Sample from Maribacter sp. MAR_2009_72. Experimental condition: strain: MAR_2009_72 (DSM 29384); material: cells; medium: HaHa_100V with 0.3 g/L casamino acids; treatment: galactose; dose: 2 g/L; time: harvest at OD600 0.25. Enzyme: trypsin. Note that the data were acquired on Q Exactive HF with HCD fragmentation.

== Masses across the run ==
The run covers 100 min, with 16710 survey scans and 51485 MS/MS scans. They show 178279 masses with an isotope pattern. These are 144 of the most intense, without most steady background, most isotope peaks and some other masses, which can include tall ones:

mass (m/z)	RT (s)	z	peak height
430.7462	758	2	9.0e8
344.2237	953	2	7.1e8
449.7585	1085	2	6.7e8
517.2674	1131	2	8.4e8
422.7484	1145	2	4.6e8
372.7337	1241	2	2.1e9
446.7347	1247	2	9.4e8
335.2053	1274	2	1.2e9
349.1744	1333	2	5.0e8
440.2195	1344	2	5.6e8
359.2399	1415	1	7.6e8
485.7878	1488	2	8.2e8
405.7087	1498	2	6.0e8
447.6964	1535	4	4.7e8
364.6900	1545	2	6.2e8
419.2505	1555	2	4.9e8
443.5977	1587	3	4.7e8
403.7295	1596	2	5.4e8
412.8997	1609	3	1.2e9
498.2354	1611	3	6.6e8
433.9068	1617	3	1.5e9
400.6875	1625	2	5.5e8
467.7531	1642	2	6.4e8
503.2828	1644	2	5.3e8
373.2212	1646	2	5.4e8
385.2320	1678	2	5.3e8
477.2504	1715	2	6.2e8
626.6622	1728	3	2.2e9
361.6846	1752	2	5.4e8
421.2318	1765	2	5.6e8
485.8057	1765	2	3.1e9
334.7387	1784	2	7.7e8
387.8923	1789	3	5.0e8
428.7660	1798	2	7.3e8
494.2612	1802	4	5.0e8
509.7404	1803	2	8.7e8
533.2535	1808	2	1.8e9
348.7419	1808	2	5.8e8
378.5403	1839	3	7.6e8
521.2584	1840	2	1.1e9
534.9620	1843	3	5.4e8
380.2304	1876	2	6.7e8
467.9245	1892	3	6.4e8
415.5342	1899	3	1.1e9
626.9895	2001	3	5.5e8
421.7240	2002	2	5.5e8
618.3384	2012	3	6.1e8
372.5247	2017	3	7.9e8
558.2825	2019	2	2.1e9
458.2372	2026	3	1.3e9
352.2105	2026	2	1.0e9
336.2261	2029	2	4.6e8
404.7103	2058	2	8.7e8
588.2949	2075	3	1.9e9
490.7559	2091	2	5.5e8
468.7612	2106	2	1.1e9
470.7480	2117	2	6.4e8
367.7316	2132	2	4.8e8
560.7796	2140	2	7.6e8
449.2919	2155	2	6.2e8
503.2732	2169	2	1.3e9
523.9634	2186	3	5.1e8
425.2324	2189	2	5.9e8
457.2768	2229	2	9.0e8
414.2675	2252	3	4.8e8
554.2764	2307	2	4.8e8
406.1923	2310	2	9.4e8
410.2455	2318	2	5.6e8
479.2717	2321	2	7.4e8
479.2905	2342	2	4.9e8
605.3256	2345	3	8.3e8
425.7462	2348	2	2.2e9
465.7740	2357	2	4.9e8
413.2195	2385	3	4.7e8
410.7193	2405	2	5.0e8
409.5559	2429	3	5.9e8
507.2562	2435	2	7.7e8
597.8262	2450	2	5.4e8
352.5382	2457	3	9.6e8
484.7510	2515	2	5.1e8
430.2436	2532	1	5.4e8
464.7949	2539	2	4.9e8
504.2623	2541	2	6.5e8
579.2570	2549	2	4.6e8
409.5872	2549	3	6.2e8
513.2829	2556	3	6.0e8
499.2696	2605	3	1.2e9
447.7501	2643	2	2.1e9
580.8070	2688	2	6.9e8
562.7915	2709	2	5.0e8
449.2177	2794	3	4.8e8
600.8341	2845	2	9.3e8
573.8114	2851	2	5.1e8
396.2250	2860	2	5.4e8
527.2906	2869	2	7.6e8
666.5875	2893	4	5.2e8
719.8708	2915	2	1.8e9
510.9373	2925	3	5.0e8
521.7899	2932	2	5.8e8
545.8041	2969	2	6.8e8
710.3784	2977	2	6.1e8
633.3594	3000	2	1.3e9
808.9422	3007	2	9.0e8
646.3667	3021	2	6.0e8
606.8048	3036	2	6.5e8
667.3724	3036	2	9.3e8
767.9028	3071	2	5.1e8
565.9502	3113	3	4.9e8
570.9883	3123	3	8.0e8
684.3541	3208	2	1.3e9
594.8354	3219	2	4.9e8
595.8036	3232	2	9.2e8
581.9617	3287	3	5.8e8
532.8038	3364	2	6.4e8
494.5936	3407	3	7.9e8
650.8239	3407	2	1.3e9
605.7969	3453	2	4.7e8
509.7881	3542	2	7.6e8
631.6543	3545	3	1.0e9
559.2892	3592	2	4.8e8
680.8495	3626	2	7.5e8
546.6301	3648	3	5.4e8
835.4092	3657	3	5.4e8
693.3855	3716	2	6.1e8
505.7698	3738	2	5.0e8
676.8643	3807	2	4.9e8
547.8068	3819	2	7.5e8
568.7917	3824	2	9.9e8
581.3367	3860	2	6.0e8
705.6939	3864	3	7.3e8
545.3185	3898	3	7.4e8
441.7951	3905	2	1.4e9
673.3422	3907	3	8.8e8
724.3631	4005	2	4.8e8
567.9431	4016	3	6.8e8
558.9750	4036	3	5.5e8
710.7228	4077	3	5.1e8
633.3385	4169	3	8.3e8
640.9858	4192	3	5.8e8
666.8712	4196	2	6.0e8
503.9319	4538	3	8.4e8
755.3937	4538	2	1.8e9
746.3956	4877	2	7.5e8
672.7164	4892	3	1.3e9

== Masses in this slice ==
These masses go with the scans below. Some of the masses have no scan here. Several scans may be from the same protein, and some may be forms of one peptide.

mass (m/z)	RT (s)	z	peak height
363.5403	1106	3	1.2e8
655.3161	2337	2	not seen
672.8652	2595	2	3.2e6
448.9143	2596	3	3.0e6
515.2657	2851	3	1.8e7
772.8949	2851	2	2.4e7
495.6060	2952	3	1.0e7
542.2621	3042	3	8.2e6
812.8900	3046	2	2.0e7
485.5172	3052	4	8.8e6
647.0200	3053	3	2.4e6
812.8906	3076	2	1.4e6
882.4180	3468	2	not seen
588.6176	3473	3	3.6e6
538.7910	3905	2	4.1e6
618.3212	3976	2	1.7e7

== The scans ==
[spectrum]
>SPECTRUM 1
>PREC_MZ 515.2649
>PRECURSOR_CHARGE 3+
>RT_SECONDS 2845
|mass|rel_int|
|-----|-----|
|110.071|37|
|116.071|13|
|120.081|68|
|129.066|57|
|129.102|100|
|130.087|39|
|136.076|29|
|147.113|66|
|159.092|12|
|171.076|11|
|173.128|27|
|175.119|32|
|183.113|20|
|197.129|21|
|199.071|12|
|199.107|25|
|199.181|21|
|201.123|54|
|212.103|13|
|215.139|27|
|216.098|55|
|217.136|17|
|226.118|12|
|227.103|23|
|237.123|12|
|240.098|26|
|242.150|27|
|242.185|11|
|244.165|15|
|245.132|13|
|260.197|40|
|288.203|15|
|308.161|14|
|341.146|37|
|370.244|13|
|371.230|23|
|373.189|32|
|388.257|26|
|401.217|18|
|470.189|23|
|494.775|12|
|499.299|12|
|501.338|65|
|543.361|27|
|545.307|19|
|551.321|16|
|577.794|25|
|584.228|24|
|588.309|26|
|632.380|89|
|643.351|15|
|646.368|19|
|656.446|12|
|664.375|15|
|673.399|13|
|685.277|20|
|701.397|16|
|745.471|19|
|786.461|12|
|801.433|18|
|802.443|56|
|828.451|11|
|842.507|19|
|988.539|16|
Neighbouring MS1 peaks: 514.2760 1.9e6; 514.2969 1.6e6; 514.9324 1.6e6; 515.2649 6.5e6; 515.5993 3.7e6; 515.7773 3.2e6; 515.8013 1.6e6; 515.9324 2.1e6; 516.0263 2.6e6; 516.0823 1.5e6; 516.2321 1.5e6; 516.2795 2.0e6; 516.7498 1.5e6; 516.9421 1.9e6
Fragment annotation:
ion	m/z
y1-18	129.10
y1-17	130.09
y1	147.11
b2-17	199.07
b2	216.10
y2-18	242.19
y2	260.20
internal NPE	341.15
y3-18	370.24
y3-17	371.23
internal MIQ	373.19
y3	388.26
internal PENE	470.19
y8^2	494.78
y4	501.34
internal PENEN	584.23
y5	632.38
b6	685.28
y6	745.47
y8	988.54
Candidate: TNPENENIMIQLK
Reliability: 0.99

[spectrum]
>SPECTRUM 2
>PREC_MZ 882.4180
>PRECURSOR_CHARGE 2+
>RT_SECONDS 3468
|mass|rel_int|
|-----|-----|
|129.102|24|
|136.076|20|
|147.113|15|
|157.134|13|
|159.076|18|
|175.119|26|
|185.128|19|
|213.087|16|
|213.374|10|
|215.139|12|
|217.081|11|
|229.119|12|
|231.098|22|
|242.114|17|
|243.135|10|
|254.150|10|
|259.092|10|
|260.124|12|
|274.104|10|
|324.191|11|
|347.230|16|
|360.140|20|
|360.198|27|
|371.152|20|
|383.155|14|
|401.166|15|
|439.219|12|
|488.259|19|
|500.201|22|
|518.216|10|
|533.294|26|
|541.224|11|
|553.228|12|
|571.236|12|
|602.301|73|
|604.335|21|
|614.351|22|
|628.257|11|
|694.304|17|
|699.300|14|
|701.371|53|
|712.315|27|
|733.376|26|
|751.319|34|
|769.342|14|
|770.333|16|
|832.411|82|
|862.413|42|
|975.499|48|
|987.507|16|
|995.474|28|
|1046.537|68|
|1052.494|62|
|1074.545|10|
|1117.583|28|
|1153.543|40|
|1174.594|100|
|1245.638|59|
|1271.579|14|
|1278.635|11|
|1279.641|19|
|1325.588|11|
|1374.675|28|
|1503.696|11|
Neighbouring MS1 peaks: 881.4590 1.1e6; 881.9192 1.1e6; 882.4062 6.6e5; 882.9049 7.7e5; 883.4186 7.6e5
Fragment annotation:
ion	m/z
y1-18	129.10
y1	147.11
internal AL-28	157.13
b2	159.08
internal AL	185.13
internal TE-18	213.09
internal LE-28	215.14
internal ES	217.08
internal TE	231.10
b3-18	242.11
internal LE	243.14
internal EE	259.09
b3	260.12
internal GES	274.10
y3	347.23
internal TEE	360.14
b4-18	371.15
y9^2	488.26
b5-18	500.20
b5	518.22
y5	533.29
b6-18	571.24
y6	604.34
b7-18	628.26
b8-18	699.30
y7	733.38
b9-18	770.33
y8	862.41
y9	975.50
y10	1046.54
y11	1117.58
y12	1174.59
y13	1245.64
y14	1374.68
y15	1503.70
Candidate: SATEEAGAALEEAGESLK isolated at M+1
Reliability: 0.99

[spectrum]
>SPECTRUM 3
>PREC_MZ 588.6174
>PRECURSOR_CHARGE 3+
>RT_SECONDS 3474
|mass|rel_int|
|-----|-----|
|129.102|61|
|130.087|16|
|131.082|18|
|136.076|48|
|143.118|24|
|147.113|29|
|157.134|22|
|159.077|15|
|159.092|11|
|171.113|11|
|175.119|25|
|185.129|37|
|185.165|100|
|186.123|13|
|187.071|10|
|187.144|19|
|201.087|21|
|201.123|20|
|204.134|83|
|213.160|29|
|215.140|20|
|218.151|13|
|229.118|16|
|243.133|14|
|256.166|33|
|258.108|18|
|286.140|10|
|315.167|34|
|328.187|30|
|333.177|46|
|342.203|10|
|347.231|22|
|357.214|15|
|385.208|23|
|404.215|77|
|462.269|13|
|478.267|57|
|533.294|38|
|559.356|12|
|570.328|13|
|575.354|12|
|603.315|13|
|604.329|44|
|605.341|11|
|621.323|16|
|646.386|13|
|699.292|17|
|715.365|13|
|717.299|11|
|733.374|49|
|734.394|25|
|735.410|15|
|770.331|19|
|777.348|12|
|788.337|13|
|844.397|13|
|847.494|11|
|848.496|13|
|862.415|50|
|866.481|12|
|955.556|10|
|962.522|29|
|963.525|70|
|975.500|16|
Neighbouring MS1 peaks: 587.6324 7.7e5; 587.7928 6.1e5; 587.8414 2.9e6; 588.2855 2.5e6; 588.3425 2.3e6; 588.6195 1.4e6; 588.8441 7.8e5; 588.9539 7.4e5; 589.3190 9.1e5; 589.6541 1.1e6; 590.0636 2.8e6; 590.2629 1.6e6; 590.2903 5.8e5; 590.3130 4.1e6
Fragment annotation:
ion	m/z
y1-18	129.10
y1-17	130.09
a2	131.08
y1	147.11
b2	159.08
internal AAL	256.17
internal EAG	258.11
y3	347.23
internal AALE	385.21
y5	533.29
y6	604.33
b8-18	699.29
y7-18	715.37
b8	717.30
y7	733.37
b9-18	770.33
b9	788.34
y8-18	844.40
y8	862.42
y9	975.50
Candidate: SATEEAGAALEEAGESLK isolated at M+1
Reliability: 0.99

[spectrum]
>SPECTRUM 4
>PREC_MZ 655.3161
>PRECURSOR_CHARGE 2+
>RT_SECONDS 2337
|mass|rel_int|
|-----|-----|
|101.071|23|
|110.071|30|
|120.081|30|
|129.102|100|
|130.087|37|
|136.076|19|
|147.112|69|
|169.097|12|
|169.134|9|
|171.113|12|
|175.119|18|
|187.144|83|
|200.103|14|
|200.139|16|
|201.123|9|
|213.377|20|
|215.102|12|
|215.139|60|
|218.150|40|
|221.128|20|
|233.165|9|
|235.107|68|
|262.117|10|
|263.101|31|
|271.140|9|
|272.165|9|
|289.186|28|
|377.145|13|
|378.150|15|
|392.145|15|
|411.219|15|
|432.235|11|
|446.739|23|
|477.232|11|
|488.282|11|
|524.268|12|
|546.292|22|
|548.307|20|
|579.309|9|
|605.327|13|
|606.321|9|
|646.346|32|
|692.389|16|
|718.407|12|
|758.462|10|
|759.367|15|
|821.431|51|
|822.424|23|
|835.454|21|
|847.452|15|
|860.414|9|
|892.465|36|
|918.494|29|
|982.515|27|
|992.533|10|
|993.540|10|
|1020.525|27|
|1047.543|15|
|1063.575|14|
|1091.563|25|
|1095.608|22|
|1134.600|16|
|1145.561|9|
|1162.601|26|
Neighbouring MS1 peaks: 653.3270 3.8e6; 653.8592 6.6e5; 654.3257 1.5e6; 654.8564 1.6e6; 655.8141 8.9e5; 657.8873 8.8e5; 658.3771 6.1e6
Fragment annotation:
ion	m/z
immonium F	120.08
y1-18	129.10
y1-17	130.09
y1	147.11
a2	235.11
b2	263.10
b3	392.15
y4	477.23
y9^2	524.27
y5	605.33
y6	718.41
y7	847.45
y8	918.49
y9	1047.54
Candidate: DFEAEIKDNTK
Reliability: 0.99
Likely interfering peptide: RFQFLEAQAAK, charge 2, m/z 654.86; its peaks: y2 218.15, y3 289.19, b3 432.24, y5 488.28, b5 692.39, b6 821.43, b7 892.47, b8 1020.53, b9 1091.56, b10 1162.60

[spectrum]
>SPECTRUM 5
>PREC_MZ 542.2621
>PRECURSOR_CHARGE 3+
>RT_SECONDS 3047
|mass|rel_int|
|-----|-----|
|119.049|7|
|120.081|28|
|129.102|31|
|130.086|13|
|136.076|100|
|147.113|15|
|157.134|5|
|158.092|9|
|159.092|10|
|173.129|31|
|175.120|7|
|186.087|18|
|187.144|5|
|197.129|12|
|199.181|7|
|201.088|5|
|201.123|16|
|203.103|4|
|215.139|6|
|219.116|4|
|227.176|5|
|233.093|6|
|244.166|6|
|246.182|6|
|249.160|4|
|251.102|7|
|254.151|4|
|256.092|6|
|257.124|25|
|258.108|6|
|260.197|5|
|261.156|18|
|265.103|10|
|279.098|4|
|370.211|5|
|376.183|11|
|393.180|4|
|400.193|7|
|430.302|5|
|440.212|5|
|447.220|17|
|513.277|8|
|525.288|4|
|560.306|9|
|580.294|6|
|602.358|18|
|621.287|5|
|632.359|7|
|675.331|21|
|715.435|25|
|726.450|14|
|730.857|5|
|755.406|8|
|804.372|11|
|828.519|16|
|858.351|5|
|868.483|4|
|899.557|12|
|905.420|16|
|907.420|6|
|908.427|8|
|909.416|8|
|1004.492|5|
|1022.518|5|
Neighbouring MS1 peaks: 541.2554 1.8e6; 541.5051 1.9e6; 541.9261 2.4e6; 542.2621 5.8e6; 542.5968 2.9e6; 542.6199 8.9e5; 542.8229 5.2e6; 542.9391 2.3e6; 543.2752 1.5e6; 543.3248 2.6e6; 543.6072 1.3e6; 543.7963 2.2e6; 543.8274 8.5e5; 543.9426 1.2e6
Fragment annotation:
ion	m/z
y1-18	129.10
y1-17	130.09
immonium Y	136.08
y1	147.11
a2	173.13
internal AE	201.09
b2	201.12
a3	244.17
b3-18	254.15
internal AEG	258.11
y3	261.16
y4	376.18
b5-18	440.21
y5	447.22
y6	560.31
b6	621.29
y7	675.33
y8	804.37
y9	905.42
y10	1004.49
Candidate: SLAEGYVTEDLADGGK
Reliability: 0.99

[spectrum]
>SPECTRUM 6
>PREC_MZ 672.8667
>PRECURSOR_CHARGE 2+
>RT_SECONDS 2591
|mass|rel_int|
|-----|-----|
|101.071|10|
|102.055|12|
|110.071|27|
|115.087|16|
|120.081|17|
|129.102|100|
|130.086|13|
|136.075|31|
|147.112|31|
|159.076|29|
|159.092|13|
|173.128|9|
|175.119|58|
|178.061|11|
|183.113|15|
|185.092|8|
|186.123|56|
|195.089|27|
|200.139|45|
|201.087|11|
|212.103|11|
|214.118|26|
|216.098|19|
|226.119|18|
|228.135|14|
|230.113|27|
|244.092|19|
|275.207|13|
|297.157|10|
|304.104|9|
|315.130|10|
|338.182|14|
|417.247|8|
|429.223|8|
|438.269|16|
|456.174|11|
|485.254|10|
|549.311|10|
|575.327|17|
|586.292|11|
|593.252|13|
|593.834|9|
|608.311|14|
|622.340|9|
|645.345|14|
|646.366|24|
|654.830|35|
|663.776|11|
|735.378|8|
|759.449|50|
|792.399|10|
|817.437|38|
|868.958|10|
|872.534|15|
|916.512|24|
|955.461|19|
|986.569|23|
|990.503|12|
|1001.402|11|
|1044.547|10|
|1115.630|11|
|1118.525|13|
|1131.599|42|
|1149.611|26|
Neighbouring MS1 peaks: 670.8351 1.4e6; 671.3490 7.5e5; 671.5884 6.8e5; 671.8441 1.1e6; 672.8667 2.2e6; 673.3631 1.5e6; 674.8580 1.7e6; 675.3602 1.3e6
Fragment annotation:
ion	m/z
immonium E	102.06
immonium H	110.07
y1-18	129.10
y1-17	130.09
immonium Y	136.08
y1	147.11
b2	159.08
b3-18	212.10
b3	230.11
y2	275.21
internal AEN	315.13
internal HYK	429.22
y3	438.27
b5-17	456.17
y9-18^2	549.31
y4	575.33
y10^2	593.83
y11^2	622.34
y5	646.37
y6	759.45
y7	872.53
y8	986.57
y9	1115.63
Candidate: TGAENILAHYKK
Reliability: 0.99

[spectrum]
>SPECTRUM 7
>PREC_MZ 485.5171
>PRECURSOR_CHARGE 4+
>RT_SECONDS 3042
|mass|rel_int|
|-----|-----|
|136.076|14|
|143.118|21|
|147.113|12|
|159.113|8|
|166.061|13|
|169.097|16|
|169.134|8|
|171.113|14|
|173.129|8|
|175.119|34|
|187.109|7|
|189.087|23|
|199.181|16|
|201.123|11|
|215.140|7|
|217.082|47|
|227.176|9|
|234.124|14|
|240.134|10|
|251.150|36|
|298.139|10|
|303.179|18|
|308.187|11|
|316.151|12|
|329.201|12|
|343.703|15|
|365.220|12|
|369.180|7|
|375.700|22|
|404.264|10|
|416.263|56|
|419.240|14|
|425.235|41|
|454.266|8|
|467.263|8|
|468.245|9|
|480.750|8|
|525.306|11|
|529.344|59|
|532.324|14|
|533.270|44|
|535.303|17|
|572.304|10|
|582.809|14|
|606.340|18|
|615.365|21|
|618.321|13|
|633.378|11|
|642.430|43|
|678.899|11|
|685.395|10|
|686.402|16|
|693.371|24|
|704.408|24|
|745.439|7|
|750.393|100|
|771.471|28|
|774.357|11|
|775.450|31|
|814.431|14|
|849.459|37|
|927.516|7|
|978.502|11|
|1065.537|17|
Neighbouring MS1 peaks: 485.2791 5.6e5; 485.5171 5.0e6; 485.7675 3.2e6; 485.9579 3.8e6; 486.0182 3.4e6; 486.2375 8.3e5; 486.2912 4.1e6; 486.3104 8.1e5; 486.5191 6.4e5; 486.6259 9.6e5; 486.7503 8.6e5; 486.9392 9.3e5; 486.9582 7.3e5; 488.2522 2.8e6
Fragment annotation:
ion	m/z
internal AV-28	143.12
internal PA	169.10
internal AV	171.11
y1	175.12
internal SE-28	189.09
internal IT	215.14
internal SE	217.08
b2	251.15
internal VSE-18	298.14
b6-18^2	308.19
internal VSE	316.15
b7-18^2	343.70
y7^2	375.70
y3	404.26
b4	419.24
y8^2	425.24
internal PAITA	454.27
y9-18^2	480.75
internal PAITAA	525.31
b5	532.32
y10^2	533.27
y4	535.30
y11^2	582.81
y5	606.34
b6-18	615.37
y12^2	618.32
b6	633.38
b7-18	686.40
y6	693.37
b7	704.41
y7	750.39
b8	775.45
y8	849.46
y9	978.50
y10	1065.54
Candidate: IHPAITAAVSEVGSAMTKR
Reliability: 0.99
Likely interfering peptide: VSKQEIELLLQR, charge 3, m/z 485.96; its peaks: b2 187.11, y2 303.18, y3 416.26, y4 529.34, b5 572.30, y5 642.43, y6 771.47, b7 814.43, b8 927.52

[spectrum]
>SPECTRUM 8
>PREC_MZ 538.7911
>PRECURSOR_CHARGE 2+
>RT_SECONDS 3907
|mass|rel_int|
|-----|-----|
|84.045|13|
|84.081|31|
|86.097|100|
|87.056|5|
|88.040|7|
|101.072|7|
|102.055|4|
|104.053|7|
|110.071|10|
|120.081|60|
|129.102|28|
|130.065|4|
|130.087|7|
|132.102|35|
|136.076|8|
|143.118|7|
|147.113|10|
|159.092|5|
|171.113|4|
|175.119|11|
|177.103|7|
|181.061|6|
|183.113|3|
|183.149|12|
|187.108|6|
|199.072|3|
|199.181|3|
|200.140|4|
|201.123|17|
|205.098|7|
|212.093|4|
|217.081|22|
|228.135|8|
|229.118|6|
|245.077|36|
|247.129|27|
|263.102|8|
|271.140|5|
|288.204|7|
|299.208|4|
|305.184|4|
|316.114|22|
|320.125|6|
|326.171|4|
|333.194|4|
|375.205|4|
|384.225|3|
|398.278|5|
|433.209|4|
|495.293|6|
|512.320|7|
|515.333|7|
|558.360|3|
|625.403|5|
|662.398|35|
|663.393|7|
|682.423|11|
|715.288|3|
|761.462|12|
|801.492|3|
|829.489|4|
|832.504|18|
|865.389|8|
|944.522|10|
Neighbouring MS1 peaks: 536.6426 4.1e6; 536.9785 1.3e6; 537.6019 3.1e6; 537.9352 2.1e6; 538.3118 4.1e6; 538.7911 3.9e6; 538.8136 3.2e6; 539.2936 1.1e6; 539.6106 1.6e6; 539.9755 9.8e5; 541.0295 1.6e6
Fragment annotation:
ion	m/z
immonium E-18	84.05
immonium L/I	86.10
immonium N	87.06
a1	88.04
immonium E	102.06
immonium F	120.08
internal AV-28	143.12
internal AV	171.11
y1	175.12
internal NI-28	200.14
a2	217.08
internal NI	228.14
b2	245.08
y2	288.20
b3	316.11
internal FNI	375.21
y4	515.33
y5	662.40
y6	761.46
y7	832.50
y8-17	944.52
Candidate: DEAVFNILR
Reliability: 0.99
Likely interfering peptide: KLGVNLGFDL, charge 2, m/z 538.31; its peaks: y1 132.10, y2 247.13, b3 299.21, b4 398.28, b5 512.32, b6 625.40, b7 682.42, b8 829.49

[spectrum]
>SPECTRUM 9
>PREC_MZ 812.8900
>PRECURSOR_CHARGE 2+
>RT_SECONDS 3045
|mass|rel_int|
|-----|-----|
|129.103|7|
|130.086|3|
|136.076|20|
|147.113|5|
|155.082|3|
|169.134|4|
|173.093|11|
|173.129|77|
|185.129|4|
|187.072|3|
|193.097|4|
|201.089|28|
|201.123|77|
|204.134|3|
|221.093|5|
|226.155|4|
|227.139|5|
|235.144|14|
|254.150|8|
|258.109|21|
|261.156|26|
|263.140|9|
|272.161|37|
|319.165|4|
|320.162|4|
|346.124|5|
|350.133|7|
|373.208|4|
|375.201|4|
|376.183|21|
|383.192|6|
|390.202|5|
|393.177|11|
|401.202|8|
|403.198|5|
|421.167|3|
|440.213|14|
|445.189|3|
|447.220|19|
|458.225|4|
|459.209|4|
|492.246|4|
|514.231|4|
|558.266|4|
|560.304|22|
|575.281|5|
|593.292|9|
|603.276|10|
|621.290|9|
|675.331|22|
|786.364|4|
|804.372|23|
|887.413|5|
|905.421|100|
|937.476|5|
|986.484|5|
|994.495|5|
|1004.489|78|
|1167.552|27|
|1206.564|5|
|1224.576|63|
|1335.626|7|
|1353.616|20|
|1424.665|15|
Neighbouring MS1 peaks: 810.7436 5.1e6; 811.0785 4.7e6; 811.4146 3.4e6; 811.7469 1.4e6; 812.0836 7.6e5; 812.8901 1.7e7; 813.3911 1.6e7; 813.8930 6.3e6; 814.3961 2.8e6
Same neutral mass as scan 5, in a different charge state and at about the same time. Shared peaks include scan 5's y3, y4, y5, y6, y7, y8, y9 and y10.
Fragment annotation:
ion	m/z
y1-18	129.10
y1-17	130.09
immonium Y	136.08
y1	147.11
internal AE-28	173.09
a2	173.13
internal LA	185.13
internal EG	187.07
internal GY-28	193.10
internal AE	201.09
b2	201.12
y2	204.13
internal GY	221.09
internal YV-28	235.14
b3-18	254.15
internal AEG	258.11
y3	261.16
internal YV	263.14
b3	272.16
internal GYV	320.16
internal TED	346.12
internal EGY	350.13
a4	373.21
y4	376.18
b4-18	383.19
b4	401.20
b5-18	440.21
y5	447.22
b5	458.23
internal TEDL	459.21
y6	560.30
y11-18^2	575.28
a6	593.29
b6-18	603.28
b6	621.29
y7	675.33
y8-18	786.36
y8	804.37
y9-18	887.41
y9	905.42
y10-18	986.48
y10	1004.49
y11	1167.55
y12-18	1206.56
y12	1224.58
y13	1353.62
y14	1424.67
Candidate: SLAEGYVTEDLADGGK
Reliability: 0.99

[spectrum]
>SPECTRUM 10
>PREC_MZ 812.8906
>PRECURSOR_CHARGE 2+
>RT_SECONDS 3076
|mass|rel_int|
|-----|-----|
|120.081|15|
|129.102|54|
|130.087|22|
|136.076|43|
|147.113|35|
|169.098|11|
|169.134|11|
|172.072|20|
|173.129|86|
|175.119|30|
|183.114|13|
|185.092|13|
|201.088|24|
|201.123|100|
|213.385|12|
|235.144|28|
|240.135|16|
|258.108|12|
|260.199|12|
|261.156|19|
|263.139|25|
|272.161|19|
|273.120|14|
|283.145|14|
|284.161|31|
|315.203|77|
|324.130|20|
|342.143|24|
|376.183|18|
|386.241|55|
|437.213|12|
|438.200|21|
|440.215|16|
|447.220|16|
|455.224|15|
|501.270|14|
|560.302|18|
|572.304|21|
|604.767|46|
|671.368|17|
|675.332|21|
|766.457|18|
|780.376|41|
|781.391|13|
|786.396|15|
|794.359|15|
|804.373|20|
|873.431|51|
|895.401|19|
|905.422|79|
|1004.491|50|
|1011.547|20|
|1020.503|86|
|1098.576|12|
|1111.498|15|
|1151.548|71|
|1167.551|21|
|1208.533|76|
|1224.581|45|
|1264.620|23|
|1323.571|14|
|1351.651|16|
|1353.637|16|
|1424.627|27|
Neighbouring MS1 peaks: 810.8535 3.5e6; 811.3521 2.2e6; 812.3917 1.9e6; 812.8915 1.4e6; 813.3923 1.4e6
The same precursor as scan 9. Recurring here: scan 9's y5, y6, y7, y8, y9, y10, y11 and y12.
Fragment annotation:
ion	m/z
y1-18	129.10
y1-17	130.09
immonium Y	136.08
y1	147.11
a2	173.13
b2-18	183.11
b2	201.12
internal AEG	258.11
y3	261.16
b3	272.16
y4	376.18
b5-18	440.22
y5	447.22
y6	560.30
y7	675.33
y8	804.37
y9	905.42
y10	1004.49
y11	1167.55
y12	1224.58
Candidate: SLAEGYVTEDLADGGK
Reliability: 0.99

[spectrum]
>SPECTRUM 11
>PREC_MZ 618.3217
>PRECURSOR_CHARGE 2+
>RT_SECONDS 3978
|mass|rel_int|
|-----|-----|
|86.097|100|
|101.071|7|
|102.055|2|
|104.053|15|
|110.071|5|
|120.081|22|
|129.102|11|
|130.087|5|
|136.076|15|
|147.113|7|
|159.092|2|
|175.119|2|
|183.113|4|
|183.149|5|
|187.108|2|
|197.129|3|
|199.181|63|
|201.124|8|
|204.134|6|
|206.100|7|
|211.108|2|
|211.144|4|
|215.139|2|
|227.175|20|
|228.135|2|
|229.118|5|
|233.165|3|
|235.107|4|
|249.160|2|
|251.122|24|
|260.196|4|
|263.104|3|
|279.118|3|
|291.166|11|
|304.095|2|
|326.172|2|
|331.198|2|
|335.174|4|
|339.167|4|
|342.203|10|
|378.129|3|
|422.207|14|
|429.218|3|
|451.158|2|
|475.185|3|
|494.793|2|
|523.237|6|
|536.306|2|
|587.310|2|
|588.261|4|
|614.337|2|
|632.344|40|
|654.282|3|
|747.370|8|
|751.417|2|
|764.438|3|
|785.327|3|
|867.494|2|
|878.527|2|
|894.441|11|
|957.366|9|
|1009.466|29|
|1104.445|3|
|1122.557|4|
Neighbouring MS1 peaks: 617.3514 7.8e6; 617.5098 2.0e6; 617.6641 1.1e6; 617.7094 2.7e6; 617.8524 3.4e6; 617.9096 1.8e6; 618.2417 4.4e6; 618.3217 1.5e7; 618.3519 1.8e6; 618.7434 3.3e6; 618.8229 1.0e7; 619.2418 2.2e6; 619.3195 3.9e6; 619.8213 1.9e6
Fragment annotation:
ion	m/z
immonium L/I	86.10
immonium M	104.05
immonium F	120.08
y1-18	129.10
y1-17	130.09
y1	147.11
internal PI-28	183.15
y2-17	187.11
a2	199.18
internal LD-28	201.12
y2	204.13
internal PI	211.14
b2	227.18
internal LD	229.12
internal DF-28	235.11
internal DF	263.10
y3	291.17
internal DPI	326.17
b3	342.20
internal DFD	378.13
y4	422.21
internal PIMS	429.22
internal DFDP	475.19
y6-18	614.34
y6	632.34
y7	747.37
y8	894.44
y9	1009.47
y10	1122.56
Candidate: LLDFDPIMSGK
Reliability: 0.99
Likely interfering peptide: MFGDMMGMMGK, charge 2, m/z 618.24; its peaks: b2 279.12, y3 335.17, y5 523.24, y6 654.28, y9 957.37

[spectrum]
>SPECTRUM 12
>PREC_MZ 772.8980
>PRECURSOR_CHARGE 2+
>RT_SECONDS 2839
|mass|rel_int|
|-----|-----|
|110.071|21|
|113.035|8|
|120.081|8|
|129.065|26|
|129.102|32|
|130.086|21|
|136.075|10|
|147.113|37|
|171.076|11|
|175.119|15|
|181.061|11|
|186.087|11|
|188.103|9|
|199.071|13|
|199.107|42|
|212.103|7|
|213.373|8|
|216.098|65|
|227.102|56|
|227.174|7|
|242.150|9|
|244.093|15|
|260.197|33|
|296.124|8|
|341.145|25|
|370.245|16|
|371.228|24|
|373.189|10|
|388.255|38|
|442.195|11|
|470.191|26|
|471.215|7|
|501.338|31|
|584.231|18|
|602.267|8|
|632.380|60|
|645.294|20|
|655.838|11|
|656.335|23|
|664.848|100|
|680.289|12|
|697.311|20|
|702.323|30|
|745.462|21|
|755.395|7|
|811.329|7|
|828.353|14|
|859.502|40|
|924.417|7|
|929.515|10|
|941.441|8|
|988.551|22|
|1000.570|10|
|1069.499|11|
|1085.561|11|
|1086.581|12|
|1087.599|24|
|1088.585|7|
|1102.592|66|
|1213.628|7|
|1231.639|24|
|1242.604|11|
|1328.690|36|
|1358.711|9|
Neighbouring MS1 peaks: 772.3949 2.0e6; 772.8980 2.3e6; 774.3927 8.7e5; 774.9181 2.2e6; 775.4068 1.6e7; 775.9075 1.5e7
Fragment annotation:
ion	m/z
y1-18	129.10
y1-17	130.09
y1	147.11
a2	188.10
b2-17	199.07
internal PE-28	199.11
internal NP	212.10
b2	216.10
internal PE	227.10
internal IQ	242.15
internal EN	244.09
y2	260.20
b3-17	296.12
internal NPE	341.15
y3-18	370.25
y3-17	371.23
internal MIQ	373.19
y3	388.26
b4	442.20
internal PENE	470.19
y4	501.34
internal PENEN	584.23
y5	632.38
y11-18^2	655.84
y11-17^2	656.34
y11^2	664.85
internal PENENI	697.31
y6	745.46
y7	859.50
y8	988.55
y9-17	1085.56
y9	1102.59
y10-18	1213.63
y10	1231.64
y11	1328.69
Candidate: TNPENENIMIQLK isolated at M+1
Reliability: 0.99

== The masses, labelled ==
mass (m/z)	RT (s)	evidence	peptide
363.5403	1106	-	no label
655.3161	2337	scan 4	DFEAEIKDNTK
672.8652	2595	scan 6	TGAENILAHYKK
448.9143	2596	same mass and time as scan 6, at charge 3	TGAENILAHYKK
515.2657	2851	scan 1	TNPENENIMIQLK
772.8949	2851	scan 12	TNPENENIMIQLK isolated at M+1
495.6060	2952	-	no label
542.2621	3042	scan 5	SLAEGYVTEDLADGGK
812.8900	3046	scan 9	SLAEGYVTEDLADGGK
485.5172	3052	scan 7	IHPAITAAVSEVGSAMTKR
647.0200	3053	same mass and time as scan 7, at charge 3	IHPAITAAVSEVGSAMTKR
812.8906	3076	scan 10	SLAEGYVTEDLADGGK
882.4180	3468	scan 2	SATEEAGAALEEAGESLK isolated at M+1
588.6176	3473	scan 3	SATEEAGAALEEAGESLK isolated at M+1
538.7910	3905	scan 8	DEAVFNILR
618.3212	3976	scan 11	LLDFDPIMSGK